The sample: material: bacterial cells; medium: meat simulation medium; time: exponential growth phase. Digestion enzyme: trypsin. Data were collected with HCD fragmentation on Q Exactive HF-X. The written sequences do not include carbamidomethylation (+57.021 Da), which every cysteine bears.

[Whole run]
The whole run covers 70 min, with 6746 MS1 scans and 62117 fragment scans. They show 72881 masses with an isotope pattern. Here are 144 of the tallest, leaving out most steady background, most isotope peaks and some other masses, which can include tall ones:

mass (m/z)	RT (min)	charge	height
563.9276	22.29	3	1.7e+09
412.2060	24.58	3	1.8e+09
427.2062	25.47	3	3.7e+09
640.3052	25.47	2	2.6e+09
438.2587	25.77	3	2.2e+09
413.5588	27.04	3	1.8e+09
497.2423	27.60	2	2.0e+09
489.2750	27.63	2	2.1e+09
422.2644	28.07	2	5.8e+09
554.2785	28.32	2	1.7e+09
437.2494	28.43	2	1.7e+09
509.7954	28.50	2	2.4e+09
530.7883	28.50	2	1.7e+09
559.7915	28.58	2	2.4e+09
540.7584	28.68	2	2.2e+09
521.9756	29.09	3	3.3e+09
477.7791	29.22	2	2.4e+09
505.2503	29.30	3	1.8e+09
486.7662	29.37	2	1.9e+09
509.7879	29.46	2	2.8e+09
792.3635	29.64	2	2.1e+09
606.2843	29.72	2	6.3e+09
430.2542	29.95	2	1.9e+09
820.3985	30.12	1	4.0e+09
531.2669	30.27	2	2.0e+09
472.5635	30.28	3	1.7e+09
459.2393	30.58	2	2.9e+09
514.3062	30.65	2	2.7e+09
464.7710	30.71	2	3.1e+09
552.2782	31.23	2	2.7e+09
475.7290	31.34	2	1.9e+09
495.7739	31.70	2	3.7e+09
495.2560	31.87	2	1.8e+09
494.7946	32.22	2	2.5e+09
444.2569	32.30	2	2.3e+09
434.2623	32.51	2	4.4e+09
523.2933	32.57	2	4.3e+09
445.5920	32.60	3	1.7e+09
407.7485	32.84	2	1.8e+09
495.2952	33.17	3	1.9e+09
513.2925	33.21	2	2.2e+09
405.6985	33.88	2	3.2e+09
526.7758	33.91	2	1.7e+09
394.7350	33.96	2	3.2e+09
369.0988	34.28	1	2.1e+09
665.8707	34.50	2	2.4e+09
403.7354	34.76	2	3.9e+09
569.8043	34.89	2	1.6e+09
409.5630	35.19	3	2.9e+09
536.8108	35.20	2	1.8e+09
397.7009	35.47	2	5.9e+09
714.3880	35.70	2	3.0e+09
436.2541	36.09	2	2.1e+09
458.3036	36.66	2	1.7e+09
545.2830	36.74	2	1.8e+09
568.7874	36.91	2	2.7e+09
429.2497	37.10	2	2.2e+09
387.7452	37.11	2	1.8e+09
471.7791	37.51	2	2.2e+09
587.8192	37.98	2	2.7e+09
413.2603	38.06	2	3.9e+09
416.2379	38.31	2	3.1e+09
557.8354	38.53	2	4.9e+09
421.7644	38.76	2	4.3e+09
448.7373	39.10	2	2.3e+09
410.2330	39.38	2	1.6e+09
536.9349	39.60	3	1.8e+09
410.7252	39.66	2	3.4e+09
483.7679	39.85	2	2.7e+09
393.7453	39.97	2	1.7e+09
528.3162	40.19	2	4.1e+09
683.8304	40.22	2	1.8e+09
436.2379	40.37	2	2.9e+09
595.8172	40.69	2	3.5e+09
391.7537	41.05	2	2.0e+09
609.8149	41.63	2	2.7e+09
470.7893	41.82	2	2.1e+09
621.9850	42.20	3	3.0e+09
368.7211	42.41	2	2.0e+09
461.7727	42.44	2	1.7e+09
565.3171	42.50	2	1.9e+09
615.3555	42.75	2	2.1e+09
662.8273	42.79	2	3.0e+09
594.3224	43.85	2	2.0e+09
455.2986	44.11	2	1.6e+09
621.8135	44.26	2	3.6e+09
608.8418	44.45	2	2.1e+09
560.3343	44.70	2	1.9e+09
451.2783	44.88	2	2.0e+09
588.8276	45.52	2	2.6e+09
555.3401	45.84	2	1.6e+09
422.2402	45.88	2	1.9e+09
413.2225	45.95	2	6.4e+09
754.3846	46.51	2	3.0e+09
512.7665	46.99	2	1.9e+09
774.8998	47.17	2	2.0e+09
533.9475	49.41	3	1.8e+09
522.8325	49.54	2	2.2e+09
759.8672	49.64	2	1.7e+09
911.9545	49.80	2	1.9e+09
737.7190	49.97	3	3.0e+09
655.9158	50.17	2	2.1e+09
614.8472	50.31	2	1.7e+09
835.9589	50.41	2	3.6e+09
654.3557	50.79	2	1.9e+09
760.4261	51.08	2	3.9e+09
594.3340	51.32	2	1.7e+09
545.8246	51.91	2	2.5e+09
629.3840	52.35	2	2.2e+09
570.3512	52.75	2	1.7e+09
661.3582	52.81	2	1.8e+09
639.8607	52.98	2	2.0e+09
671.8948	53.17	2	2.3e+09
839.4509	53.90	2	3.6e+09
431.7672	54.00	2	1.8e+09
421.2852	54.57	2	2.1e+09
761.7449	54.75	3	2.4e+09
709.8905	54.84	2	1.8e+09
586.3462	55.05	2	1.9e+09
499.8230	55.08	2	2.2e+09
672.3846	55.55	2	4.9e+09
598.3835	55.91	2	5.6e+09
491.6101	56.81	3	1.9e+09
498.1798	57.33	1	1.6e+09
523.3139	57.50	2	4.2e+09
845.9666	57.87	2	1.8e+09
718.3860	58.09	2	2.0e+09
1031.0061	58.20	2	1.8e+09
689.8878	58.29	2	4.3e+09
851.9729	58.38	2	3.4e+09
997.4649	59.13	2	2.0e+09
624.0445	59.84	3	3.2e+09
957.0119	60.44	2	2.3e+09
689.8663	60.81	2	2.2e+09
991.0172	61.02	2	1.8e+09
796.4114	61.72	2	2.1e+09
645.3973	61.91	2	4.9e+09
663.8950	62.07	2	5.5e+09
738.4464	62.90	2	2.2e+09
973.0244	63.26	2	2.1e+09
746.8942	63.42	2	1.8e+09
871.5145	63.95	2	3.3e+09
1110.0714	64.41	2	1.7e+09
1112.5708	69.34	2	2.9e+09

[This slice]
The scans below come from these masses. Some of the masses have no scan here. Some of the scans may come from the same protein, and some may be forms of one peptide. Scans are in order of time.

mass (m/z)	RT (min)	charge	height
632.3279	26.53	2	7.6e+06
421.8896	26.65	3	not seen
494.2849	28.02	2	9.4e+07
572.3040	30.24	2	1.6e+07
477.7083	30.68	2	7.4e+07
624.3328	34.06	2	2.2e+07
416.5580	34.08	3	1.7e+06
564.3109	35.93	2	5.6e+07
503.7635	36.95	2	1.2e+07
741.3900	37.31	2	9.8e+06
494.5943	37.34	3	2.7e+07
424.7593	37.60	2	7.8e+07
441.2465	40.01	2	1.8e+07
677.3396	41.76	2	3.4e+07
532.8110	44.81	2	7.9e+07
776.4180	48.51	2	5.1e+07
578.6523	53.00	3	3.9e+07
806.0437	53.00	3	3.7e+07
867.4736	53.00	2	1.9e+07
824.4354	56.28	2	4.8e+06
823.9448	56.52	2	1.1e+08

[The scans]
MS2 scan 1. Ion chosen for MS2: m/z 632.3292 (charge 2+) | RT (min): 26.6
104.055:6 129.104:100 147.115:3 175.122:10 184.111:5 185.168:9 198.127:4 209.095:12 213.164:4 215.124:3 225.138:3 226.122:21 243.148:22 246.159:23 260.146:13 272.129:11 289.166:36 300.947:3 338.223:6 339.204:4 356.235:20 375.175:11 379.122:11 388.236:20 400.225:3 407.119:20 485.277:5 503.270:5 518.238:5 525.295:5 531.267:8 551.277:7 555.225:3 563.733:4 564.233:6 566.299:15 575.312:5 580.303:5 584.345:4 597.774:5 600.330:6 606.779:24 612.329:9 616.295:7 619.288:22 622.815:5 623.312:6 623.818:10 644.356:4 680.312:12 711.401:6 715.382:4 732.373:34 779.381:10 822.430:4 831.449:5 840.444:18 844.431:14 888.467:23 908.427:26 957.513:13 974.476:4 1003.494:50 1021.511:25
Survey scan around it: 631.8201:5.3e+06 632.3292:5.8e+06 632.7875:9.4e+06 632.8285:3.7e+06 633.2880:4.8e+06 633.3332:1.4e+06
Match: NKIEVAM[Oxidation]TDAR, probability 99%
Source protein: Lactate dehydrogenase (CKN69_07015, A0A7Z8CYU2)
Matched peaks:
104.055  immonium M
175.122  y1
225.138  b2-H2O
226.122  b2-NH3
243.148  b2
246.159  y2
338.223  b3-H2O
339.204  b3-NH3
356.235  b3
485.277  b4
566.299  y10-H2O^2+
575.312  y10^2+
584.345  b5
600.330  prec-CH4SO^2+
623.818  prec-NH3^2+
680.312  y6
715.382  y7-CH4SO
779.381  y7
844.431  y8-CH4SO
908.427  y8
957.513  y9-CH4SO
1003.494  y9-H2O
1021.511  y9

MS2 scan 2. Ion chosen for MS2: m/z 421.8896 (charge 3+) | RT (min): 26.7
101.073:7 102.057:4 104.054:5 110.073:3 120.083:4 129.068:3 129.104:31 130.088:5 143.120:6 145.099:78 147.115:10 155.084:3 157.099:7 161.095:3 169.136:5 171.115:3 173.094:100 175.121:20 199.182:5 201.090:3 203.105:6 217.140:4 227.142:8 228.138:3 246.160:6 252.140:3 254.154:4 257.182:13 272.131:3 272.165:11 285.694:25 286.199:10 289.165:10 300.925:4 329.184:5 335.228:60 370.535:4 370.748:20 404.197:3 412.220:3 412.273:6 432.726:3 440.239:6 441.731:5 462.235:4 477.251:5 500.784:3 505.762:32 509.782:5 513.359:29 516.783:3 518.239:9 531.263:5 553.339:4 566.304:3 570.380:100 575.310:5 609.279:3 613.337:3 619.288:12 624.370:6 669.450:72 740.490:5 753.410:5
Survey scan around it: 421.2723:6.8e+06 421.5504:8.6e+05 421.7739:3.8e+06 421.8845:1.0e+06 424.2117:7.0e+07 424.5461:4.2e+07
The same neutral mass as scan 1, in a different charge state and at about the same time. The peaks in common include scan 1's y1, y2 and y10^2+.
Match: NKIEVAM[Oxidation]TDAR, probability 90%
Source protein: Lactate dehydrogenase (CKN69_07015, A0A7Z8CYU2)
Matched peaks:
104.054  immonium M
175.121  y1
246.160  y2
462.235  y4
566.304  y10-H2O^2+
575.310  y10^2+

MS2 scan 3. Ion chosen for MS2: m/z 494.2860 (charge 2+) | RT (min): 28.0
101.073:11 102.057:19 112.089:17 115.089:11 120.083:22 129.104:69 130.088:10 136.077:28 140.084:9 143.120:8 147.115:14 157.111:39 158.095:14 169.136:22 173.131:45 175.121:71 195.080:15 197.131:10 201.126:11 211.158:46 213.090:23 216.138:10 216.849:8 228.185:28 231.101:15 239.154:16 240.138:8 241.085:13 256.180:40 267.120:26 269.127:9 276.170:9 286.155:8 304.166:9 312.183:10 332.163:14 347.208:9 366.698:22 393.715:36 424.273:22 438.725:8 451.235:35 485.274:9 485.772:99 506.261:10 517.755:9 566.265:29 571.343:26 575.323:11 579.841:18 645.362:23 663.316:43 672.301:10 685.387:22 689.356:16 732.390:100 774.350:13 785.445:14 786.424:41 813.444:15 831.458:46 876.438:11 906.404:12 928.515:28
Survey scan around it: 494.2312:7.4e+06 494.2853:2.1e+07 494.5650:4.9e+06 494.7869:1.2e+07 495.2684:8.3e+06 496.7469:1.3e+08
Match: RVPAFNQR, probability 99%
Source protein: Lactate dehydrogenase (CKN69_07015, A0A7Z8CYU2)
Matched peaks:
101.073  immonium Q
112.089  immonium R-NH3
120.083  immonium F
157.111  y1-H2O
158.095  y1-NH3
175.121  y1
228.185  a2
239.154  b2-NH3
256.180  b2
286.155  y2-NH3
366.698  y6^2+
424.273  b4
485.274  prec-H2O^2+
485.772  prec-NH3^2+
571.343  b5
685.387  b6
732.390  y6
813.444  b7
831.458  y7
Probable second peptide in the scan: EETSKDQPDFER (3+, m/z 494.23): y2 304.166, y3 451.235, y4 566.265, y5 663.316, y7 906.404

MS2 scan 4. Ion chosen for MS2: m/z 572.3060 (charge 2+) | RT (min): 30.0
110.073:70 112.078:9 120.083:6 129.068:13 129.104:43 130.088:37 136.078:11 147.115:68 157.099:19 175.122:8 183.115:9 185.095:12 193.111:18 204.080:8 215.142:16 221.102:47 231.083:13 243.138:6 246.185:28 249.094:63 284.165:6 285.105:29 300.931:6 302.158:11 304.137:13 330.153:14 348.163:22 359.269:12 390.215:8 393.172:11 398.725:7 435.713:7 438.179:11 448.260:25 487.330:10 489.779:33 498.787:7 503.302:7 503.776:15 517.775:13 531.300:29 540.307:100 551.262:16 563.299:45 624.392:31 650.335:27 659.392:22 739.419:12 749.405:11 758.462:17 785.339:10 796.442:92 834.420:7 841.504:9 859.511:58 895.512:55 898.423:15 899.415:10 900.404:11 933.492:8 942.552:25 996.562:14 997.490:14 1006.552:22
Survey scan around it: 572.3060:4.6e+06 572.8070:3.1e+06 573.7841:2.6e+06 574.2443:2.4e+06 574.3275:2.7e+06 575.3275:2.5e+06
Match: HM[Oxidation]TVGVIGTGR, probability 90%
Source protein: Lactate dehydrogenase (CKN69_07015, A0A7Z8CYU2)
Matched peaks:
110.073  immonium H
175.122  y1
285.105  b2
330.153  int. M[Oxidation]TV-H2O
348.163  int. M[Oxidation]TV
390.215  y4
503.302  y5
503.776  y10^2+
540.307  prec-CH4SO^2+
563.299  prec-H2O^2+
659.392  y7
758.462  y8
841.504  y9-H2O
859.511  y9
942.552  y10-CH4SO
1006.552  y10

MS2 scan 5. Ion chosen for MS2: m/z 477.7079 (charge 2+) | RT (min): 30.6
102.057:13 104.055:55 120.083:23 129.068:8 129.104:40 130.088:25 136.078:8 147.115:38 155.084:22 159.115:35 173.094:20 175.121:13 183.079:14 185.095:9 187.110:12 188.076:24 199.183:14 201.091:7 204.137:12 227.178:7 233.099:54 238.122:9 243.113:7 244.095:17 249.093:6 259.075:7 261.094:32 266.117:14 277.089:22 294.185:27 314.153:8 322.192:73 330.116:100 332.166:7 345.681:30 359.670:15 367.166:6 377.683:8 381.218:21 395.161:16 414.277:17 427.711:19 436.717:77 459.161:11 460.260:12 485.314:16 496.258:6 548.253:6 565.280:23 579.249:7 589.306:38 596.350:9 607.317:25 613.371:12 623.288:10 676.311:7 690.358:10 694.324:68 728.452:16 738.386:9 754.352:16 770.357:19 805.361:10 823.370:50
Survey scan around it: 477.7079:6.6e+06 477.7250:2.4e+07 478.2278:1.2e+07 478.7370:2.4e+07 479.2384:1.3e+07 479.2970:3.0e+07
Match: MEEQDFR, probability 99%
Source protein: Lactate dehydrogenase (CKN69_07015, A0A7Z8CYU2)
Matched peaks:
102.057  immonium E
104.055  immonium M
120.083  immonium F
175.121  y1
233.099  a2
261.094  b2
322.192  y2
548.253  y4-NH3
565.280  y4
676.311  y5-H2O
694.324  y5
805.361  y6-H2O
823.370  y6
Probable second peptide in the scan: AGNVQAPIGK (2+, m/z 477.78): b2 129.068, y1 147.115, y2 204.137, b3 243.113, y4 414.277, y5 485.314, y6 613.371

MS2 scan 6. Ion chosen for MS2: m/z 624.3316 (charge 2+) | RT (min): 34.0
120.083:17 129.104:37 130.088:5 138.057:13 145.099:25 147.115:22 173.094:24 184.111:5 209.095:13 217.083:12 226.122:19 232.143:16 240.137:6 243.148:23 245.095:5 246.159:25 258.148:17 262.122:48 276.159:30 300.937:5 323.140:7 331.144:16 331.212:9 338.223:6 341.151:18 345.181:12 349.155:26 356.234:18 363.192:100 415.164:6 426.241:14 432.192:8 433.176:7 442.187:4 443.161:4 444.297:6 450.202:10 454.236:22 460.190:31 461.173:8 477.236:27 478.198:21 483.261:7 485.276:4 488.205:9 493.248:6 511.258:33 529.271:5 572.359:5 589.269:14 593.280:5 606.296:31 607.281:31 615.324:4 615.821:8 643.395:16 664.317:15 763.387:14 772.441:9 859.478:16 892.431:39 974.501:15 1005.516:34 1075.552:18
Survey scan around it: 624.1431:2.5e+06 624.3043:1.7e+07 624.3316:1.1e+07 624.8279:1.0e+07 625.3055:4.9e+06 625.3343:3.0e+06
Compared with scan 1, this peptide measures about 16.00 Da lighter. Shared peaks include scan 1's b2, b3, b4 and y2. Moved by the same mass: scan 1's y6 to 664.317, y7 to 763.387, y8 to 892.431, y9 to 1005.516.
Match: NKIEVAMTDAR, probability 99%
Source protein: Lactate dehydrogenase (CKN69_07015, A0A7Z8CYU2)
Matched peaks:
226.122  b2-NH3
243.148  b2
246.159  y2
338.223  b3-H2O
356.234  b3
485.276  b4
493.248  b9-NH3^2+
593.280  y5
615.324  prec-H2O^2+
615.821  prec-NH3^2+
664.317  y6
763.387  y7
892.431  y8
1005.516  y9

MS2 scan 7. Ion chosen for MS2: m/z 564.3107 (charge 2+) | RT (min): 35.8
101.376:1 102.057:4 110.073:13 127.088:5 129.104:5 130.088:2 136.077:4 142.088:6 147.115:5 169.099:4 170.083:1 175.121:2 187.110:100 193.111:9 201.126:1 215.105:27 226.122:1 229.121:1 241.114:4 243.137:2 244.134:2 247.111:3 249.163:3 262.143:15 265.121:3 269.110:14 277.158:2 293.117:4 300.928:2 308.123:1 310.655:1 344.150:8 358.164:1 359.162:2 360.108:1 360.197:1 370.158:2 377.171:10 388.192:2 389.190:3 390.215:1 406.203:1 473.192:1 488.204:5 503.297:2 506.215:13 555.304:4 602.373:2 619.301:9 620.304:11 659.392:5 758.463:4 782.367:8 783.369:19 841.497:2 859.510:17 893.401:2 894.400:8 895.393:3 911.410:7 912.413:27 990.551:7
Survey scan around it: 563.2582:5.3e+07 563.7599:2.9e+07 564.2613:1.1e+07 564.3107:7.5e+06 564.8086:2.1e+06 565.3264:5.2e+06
Against scan 4, the neutral mass is about 15.99 Da lighter. Recurring here: scan 4's y1, y4, y5, y7, y8 and y9. Moved by the same mass: scan 4's b2 to 269.110, y10 to 990.551.
Match: HMTVGVIGTGR, probability 99%
Source protein: Lactate dehydrogenase (CKN69_07015, A0A7Z8CYU2)
Matched peaks:
110.073  immonium H
175.121  y1
241.114  a2
269.110  b2
370.158  b3
390.215  y4
503.297  y5
555.304  prec-H2O^2+
602.373  y6
659.392  y7
758.463  y8
841.497  y9-H2O
859.510  y9
990.551  y10
Probable second peptide in the scan: DVEYIEDDK (2+, m/z 563.26): y1 147.115, b2 215.105, y2 262.143, b3 344.150, y3 377.171, y4 506.215, y5 619.301, b5 620.304, y6 782.367, y7 911.410

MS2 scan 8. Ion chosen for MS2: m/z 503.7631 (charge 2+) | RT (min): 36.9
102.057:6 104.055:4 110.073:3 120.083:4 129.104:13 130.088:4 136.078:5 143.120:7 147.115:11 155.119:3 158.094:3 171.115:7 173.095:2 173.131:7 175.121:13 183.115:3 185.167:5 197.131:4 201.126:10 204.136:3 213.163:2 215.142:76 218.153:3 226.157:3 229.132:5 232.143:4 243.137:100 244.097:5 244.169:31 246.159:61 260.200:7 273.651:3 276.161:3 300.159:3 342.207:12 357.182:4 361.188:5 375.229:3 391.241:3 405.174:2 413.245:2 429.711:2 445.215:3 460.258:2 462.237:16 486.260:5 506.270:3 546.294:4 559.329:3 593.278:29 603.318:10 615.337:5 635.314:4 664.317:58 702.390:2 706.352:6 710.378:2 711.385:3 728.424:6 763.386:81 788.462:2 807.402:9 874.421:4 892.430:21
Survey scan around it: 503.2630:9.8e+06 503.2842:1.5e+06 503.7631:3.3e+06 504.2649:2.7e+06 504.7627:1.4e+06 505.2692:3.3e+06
Match: IEVAMTDAR picked at isotope +1, probability 99%
Source protein: Lactate dehydrogenase (CKN69_07015, A0A7Z8CYU2)
Matched peaks:
102.057  immonium E
104.055  immonium M
143.120  int. VA-CO
158.094  y1-NH3
171.115  int. VA
175.121  y1
215.142  a2
229.132  y2-NH3
243.137  b2
246.159  y2
300.159  int. EVA
342.207  b3
361.188  y3
413.245  b4
462.237  y4
593.278  y5
664.317  y6
763.386  y7
874.421  y8-H2O
892.430  y8

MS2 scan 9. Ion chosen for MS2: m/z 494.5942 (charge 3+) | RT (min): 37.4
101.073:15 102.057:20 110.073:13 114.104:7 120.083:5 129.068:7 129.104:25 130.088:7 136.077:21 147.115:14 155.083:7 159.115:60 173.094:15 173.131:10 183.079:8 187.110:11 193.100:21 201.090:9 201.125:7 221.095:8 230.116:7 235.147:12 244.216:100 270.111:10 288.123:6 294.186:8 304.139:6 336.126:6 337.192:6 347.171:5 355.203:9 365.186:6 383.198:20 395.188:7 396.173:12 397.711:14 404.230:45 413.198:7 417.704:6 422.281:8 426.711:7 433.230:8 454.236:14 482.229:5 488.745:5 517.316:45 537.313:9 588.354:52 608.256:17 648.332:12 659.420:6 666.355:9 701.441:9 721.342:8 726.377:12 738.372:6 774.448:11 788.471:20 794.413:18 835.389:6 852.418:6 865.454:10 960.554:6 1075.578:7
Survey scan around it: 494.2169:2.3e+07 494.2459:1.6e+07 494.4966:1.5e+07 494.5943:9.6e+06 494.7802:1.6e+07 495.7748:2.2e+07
Match: SVGYDSVDIEAAKK, probability 90%
Source protein: Lactate dehydrogenase (CKN69_07015, A0A7Z8CYU2)
Matched peaks:
102.057  immonium E
129.104  y1-H2O
130.088  y1-NH3
136.077  immonium Y
147.115  y1
159.115  a2
187.110  b2
648.332  y12^2+
659.420  y6
774.448  y7
960.554  y9
1075.578  y10

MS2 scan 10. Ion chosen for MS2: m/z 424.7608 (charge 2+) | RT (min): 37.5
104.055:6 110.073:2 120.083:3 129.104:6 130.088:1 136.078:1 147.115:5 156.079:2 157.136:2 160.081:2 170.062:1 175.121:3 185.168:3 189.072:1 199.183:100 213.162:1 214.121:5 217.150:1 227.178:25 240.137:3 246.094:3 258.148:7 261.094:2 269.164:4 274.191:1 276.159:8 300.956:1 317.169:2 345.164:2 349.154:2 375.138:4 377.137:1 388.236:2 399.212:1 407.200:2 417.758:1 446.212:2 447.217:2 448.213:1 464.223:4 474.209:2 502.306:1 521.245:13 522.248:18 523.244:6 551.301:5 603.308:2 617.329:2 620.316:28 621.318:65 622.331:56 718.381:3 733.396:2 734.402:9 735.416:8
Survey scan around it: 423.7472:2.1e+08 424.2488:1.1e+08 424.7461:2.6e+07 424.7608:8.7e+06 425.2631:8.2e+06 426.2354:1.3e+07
Match: LIAYNVR, probability 99%
Source protein: Lactate dehydrogenase (CKN69_07015, A0A7Z8CYU2)
Matched peaks:
136.078  immonium Y
175.121  y1
199.183  a2
214.121  int. NV
227.178  b2
274.191  y2
349.154  int. AYN
388.236  y3
551.301  y4

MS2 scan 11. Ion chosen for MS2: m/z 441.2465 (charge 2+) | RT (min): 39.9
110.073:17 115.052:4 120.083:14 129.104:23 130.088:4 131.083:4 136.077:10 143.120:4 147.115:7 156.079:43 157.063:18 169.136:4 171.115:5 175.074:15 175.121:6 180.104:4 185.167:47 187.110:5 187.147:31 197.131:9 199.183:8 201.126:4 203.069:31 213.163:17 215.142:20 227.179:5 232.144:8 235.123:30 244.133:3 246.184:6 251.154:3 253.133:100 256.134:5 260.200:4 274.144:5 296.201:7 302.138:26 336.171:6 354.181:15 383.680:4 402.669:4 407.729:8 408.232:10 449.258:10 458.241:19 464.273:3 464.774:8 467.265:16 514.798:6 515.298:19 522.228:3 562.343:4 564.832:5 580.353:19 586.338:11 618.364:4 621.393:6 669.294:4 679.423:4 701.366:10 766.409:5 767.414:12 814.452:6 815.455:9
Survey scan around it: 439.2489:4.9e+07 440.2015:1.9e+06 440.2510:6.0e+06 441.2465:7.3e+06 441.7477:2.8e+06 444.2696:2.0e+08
Match: SDVLLTPH, probability 99%
Source protein: Lactate dehydrogenase (CKN69_07015, A0A7Z8CYU2)
Matched peaks:
110.073  immonium H
156.079  y1
175.074  a2
203.069  b2
235.123  y2-H2O
253.133  y2
274.144  a3
302.138  b3
336.171  y3-H2O
354.181  y3
449.258  y4-H2O
467.265  y4
562.343  y5-H2O
580.353  y5
679.423  y6

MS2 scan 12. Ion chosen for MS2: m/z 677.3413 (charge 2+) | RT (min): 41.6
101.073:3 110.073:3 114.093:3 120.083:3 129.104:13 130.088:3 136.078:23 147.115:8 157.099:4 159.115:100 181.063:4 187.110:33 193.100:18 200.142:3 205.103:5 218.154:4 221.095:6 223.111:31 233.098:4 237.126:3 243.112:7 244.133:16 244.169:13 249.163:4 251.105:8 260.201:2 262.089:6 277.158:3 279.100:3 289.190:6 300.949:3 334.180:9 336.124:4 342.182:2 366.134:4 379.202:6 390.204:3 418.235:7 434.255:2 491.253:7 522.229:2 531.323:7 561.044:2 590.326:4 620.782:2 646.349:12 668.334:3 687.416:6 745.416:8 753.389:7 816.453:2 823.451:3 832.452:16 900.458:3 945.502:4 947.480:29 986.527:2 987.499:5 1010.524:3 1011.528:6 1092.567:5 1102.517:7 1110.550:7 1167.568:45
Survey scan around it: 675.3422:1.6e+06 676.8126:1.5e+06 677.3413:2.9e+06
Relative to scan 9, the neutral mass is about 128.09 Da lighter. Shared peaks include scan 9's b2 and y1. Moved by the same mass: scan 9's y6 to 531.323 (y5 here), y7 to 646.349 (y6 here), y9 to 832.452 (y8 here), y10 to 947.480 (y9 here).
Match: SVGYDSVDIEAAK, probability 99%
Source protein: Lactate dehydrogenase (CKN69_07015, A0A7Z8CYU2)
Matched peaks:
129.104  y1-H2O
130.088  y1-NH3
136.078  immonium Y
147.115  y1
157.099  int. VG
159.115  a2
187.110  b2
193.100  int. GY-CO
200.142  y2-H2O
218.154  y2
221.095  int. GY
244.133  b3
251.105  int. YD-CO
279.100  int. YD
289.190  y3
336.124  int. GYD
366.134  int. YDS
418.235  y4
522.229  b5
531.323  y5
646.349  y6
668.334  prec-H2O^2+
745.416  y7
832.452  y8
947.480  y9
1110.550  y10
1167.568  y11

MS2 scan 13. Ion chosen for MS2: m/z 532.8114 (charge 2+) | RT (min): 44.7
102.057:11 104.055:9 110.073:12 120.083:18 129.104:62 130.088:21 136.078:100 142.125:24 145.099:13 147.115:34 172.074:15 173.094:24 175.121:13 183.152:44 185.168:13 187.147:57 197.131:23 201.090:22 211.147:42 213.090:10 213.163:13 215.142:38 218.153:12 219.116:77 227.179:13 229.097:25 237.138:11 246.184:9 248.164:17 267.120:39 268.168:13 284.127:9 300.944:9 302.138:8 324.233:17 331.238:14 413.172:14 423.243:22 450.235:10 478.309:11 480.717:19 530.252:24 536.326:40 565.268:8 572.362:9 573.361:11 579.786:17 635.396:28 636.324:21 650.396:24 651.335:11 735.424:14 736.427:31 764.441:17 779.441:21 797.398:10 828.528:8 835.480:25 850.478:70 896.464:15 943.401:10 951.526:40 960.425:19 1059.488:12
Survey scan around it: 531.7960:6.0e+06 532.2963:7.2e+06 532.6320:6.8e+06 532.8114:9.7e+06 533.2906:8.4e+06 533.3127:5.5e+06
Match: ITAETAFLAK, probability 99%
Source protein: Lactate dehydrogenase (CKN69_07015, A0A7Z8CYU2)
Matched peaks:
102.057  immonium E
120.083  immonium F
129.104  y1-H2O
130.088  y1-NH3
147.115  y1
187.147  a2
197.131  b2-H2O
215.142  b2
218.153  y2
268.168  b3-H2O
331.238  y3
478.309  y4
650.396  y6
779.441  y7
850.478  y8
951.526  y9
Probable second peptide in the scan: ETAEVLFTR (2+, m/z 533.29): y1 175.121, b3 302.138, y3 423.243, b5 530.252, y4 536.326, y5 635.396, y6 764.441, y7 835.480

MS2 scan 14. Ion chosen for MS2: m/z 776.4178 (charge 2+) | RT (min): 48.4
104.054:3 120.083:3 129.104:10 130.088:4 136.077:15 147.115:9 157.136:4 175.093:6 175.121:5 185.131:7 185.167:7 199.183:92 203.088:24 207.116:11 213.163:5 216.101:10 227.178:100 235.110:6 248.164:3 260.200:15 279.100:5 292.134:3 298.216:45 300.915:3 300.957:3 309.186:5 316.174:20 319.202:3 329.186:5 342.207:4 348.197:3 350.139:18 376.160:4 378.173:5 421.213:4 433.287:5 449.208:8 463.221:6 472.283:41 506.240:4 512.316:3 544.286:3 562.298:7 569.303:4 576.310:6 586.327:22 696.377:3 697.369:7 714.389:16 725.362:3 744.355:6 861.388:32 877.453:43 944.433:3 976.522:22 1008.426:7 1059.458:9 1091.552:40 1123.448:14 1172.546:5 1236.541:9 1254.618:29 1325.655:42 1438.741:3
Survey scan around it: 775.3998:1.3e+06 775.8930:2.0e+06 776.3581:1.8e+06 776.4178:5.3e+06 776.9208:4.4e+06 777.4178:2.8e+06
Match: ILAYDVYQNPDLK, probability 99%
Source protein: Lactate dehydrogenase (CKN69_07015, A0A7Z8CYU2)
Matched peaks:
129.104  y1-H2O
130.088  y1-NH3
136.077  immonium Y
147.115  y1
157.136  int. LA-CO
185.131  int. LA
199.183  a2
207.116  int. AY-CO
227.178  b2
235.110  int. AY
260.200  y2
279.100  int. YD
292.134  int. YQ
298.216  b3
348.197  int. LAY
350.139  int. AYD
378.173  int. YDV
449.208  int. AYDV
463.221  int. LAYD
472.283  y4
569.303  y5-NH3
576.310  b5
586.327  y5
696.377  y6-H2O
714.389  y6
877.453  y7
976.522  y8
1091.552  y9
1254.618  y10
1325.655  y11
1438.741  y12
Probable second peptide in the scan: MAILDM[Oxidation]PEEMAER (2+, m/z 776.36): y1 175.121, b2 203.088, b3 316.174, b5 544.286, y7 861.388, y8 1008.426, y9 1123.448, y10 1236.541

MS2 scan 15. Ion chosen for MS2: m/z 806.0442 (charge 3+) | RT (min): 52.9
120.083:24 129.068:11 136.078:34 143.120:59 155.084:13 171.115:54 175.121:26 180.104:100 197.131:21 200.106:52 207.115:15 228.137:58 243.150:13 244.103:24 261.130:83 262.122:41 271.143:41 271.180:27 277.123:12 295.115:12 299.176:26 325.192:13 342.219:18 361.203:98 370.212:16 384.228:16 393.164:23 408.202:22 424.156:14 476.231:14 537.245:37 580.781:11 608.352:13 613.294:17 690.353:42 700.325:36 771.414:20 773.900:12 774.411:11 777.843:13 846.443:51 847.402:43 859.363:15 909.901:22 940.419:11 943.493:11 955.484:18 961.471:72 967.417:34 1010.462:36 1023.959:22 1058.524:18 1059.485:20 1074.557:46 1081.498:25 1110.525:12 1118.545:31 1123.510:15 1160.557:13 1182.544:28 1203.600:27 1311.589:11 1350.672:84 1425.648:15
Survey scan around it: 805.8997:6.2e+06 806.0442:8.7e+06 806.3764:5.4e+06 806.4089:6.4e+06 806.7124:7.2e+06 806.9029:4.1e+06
Match: VAGAALDTYENETAYFSHDWR, probability 99%
Source protein: Lactate dehydrogenase (CKN69_07015, A0A7Z8CYU2)
Matched peaks:
120.083  immonium F
136.078  immonium Y
143.120  a2
171.115  b2
175.121  y1
200.106  int. AGA
228.137  b3
271.143  int. AGAA
271.180  a4
299.176  b4
342.219  a5
361.203  y2
370.212  b5
476.231  y3
613.294  y4
700.325  y5
777.843  y12^2+
847.402  y6
909.901  y14^2+
967.417  y15^2+
1010.462  y7
1023.959  y16^2+
1059.485  y17^2+
1081.498  y8
1123.510  y19^2+
1182.544  y9
1311.589  y10
1425.648  y11
Probable second peptide in the scan: IM[Oxidation]FEIDGVSEEVAR (2+, m/z 805.90): b2 261.130, b3 408.202, b4 537.245, y6 690.353, y8 846.443, y9 961.471, y10 1074.557, y11 1203.600, y12 1350.672

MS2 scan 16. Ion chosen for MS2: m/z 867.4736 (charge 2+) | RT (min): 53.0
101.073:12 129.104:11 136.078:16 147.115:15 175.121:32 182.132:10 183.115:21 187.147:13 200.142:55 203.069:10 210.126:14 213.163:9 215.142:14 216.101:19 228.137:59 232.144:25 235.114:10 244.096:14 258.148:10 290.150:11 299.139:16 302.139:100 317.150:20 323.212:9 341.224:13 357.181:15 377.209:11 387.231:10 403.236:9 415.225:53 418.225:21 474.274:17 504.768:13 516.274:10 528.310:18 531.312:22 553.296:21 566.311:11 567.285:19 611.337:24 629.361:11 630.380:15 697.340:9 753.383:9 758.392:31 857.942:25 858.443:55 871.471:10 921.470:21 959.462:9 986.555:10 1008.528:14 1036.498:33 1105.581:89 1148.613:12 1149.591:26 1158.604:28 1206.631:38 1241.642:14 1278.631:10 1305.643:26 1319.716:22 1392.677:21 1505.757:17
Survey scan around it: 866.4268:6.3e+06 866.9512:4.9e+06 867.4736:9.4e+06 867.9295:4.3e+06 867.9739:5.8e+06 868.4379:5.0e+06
Relative to scan 11, this peptide measures about 852.45 Da heavier. Shared peaks include scan 11's b2 and b3. Moved by the same mass: that scan's y1 to 1008.528 (y8 here), y2 to 1105.581 (y9 here), y3 to 1206.631 (y10 here), y4 to 1319.716 (y11 here).
Match: SDVLLTPHIAFYTEK, probability 99%
Source protein: Lactate dehydrogenase (CKN69_07015, A0A7Z8CYU2)
Matched peaks:
129.104  y1-H2O
136.078  immonium Y
147.115  y1
203.069  b2
258.148  y2-H2O
302.139  b3
377.209  y3
387.231  a4
415.225  b4
504.768  y8^2+
528.310  b5
553.296  y9^2+
629.361  b6
871.471  y7
1008.528  y8
1105.581  y9
1206.631  y10
1319.716  y11

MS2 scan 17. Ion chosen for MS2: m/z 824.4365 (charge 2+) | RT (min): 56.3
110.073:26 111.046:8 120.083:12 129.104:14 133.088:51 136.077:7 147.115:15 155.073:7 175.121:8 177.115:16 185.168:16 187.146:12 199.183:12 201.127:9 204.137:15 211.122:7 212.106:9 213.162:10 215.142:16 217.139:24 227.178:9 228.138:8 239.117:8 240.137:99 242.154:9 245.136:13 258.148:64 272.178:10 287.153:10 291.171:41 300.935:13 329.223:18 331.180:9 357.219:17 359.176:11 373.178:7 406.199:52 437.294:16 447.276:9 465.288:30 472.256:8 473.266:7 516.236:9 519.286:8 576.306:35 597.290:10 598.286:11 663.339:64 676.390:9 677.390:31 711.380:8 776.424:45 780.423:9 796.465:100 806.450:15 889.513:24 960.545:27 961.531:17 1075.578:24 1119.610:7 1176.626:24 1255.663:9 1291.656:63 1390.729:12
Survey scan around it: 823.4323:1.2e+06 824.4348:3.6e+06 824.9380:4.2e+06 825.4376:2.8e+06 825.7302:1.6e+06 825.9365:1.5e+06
Match: GSLVDTDALLSGLN[Deamidated]SGK, probability 99%
Source protein: Lactate dehydrogenase (CKN69_07015, A0A7Z8CYU2)
Matched peaks:
129.104  y1-H2O
147.115  y1
185.168  int. LV-CO
199.183  int. LL-CO
201.127  int. SL
204.137  y2
213.162  int. LV
227.178  int. LL
240.137  b3-H2O
258.148  b3
291.171  y3
329.223  a4
357.219  b4
373.178  int. SGLN[Deamidated]
406.199  y4
519.286  y5
576.306  y6
663.339  y7
776.424  y8
889.513  y9
960.545  y10
1075.578  y11
1176.626  y12
1291.656  y13
1390.729  y14

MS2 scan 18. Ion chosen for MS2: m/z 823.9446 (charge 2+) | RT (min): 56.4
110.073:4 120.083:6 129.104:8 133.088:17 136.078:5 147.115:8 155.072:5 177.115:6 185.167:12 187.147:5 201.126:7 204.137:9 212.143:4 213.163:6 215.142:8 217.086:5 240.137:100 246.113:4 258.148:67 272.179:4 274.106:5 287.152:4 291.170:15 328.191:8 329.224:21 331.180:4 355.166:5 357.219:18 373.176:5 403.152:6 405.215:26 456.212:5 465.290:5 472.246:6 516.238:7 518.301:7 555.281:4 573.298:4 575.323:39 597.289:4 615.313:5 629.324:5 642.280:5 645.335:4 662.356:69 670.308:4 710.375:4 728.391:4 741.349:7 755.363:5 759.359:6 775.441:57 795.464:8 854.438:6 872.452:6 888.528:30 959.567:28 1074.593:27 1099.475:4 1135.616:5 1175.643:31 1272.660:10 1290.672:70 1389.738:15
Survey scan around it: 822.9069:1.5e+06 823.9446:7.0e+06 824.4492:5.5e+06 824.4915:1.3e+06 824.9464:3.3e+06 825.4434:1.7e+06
Against scan 17, this peptide measures about 0.98 Da lighter. Recurring here: scan 17's b3, b4, y1, y2 and y3. Moved by the same mass: that scan's y4 to 405.215, y5 to 518.301, y6 to 575.323, y7 to 662.356, y8 to 775.441.
Match: GSLVDTDALLSGLNSGK, probability 99%
Source protein: Lactate dehydrogenase (CKN69_07015, A0A7Z8CYU2)
Matched peaks:
129.104  y1-H2O
147.115  y1
185.167  int. LV-CO
201.126  int. SL
204.137  y2
213.163  int. LV
217.086  int. DT
240.137  b3-H2O
258.148  b3
291.170  y3
328.191  int. LVD
329.224  a4
357.219  b4
403.152  int. DTDA
405.215  y4
472.246  b5
518.301  y5
555.281  b6-H2O
573.298  b6
575.323  y6
645.335  y7-NH3
662.356  y7
670.308  b7-H2O
741.349  b8-H2O
759.359  b8
775.441  y8
854.438  b9-H2O
872.452  b9
888.528  y9
959.567  y10
1074.593  y11
1175.643  y12
1272.660  y13-H2O
1290.672  y13
1389.738  y14

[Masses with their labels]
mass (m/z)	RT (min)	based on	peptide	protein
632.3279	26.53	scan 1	NKIEVAM[Oxidation]TDAR	Lactate dehydrogenase (A0A7Z8CYU2)
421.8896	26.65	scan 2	NKIEVAM[Oxidation]TDAR	Lactate dehydrogenase (A0A7Z8CYU2)
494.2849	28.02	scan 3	RVPAFNQR	Lactate dehydrogenase (A0A7Z8CYU2)
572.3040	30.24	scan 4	HM[Oxidation]TVGVIGTGR	Lactate dehydrogenase (A0A7Z8CYU2)
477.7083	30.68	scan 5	MEEQDFR	Lactate dehydrogenase (A0A7Z8CYU2)
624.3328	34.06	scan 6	NKIEVAMTDAR	Lactate dehydrogenase (A0A7Z8CYU2)
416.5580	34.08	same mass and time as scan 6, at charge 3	NKIEVAMTDAR	Lactate dehydrogenase (A0A7Z8CYU2)
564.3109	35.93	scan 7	HMTVGVIGTGR	Lactate dehydrogenase (A0A7Z8CYU2)
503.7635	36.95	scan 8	IEVAMTDAR picked at isotope +1	Lactate dehydrogenase (A0A7Z8CYU2)
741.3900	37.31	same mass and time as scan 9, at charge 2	SVGYDSVDIEAAKK	Lactate dehydrogenase (A0A7Z8CYU2)
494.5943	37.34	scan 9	SVGYDSVDIEAAKK	Lactate dehydrogenase (A0A7Z8CYU2)
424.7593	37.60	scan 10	LIAYNVR	Lactate dehydrogenase (A0A7Z8CYU2)
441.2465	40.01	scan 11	SDVLLTPH	Lactate dehydrogenase (A0A7Z8CYU2)
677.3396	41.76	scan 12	SVGYDSVDIEAAK	Lactate dehydrogenase (A0A7Z8CYU2)
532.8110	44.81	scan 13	ITAETAFLAK	Lactate dehydrogenase (A0A7Z8CYU2)
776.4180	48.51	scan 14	ILAYDVYQNPDLK	Lactate dehydrogenase (A0A7Z8CYU2)
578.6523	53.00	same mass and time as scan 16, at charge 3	SDVLLTPHIAFYTEK	Lactate dehydrogenase (A0A7Z8CYU2)
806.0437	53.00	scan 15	VAGAALDTYENETAYFSHDWR	Lactate dehydrogenase (A0A7Z8CYU2)
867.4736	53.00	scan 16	SDVLLTPHIAFYTEK	Lactate dehydrogenase (A0A7Z8CYU2)
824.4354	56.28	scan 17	GSLVDTDALLSGLN[Deamidated]SGK	Lactate dehydrogenase (A0A7Z8CYU2)
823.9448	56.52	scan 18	GSLVDTDALLSGLNSGK	Lactate dehydrogenase (A0A7Z8CYU2)

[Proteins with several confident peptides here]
- Scans 1, 2, 3, 4, 5, 6, 7, 8, 9, 10, 11, 12, 13, 14, 15, 16, 17 and 18: 14 peptides of Lactate dehydrogenase (CKN69_07015, A0A7Z8CYU2). These scans cover residues 3-9, 23-43, 76-89, 119-133, 144-154, 170-182, 235-272 and 288-302 of its 329 residues.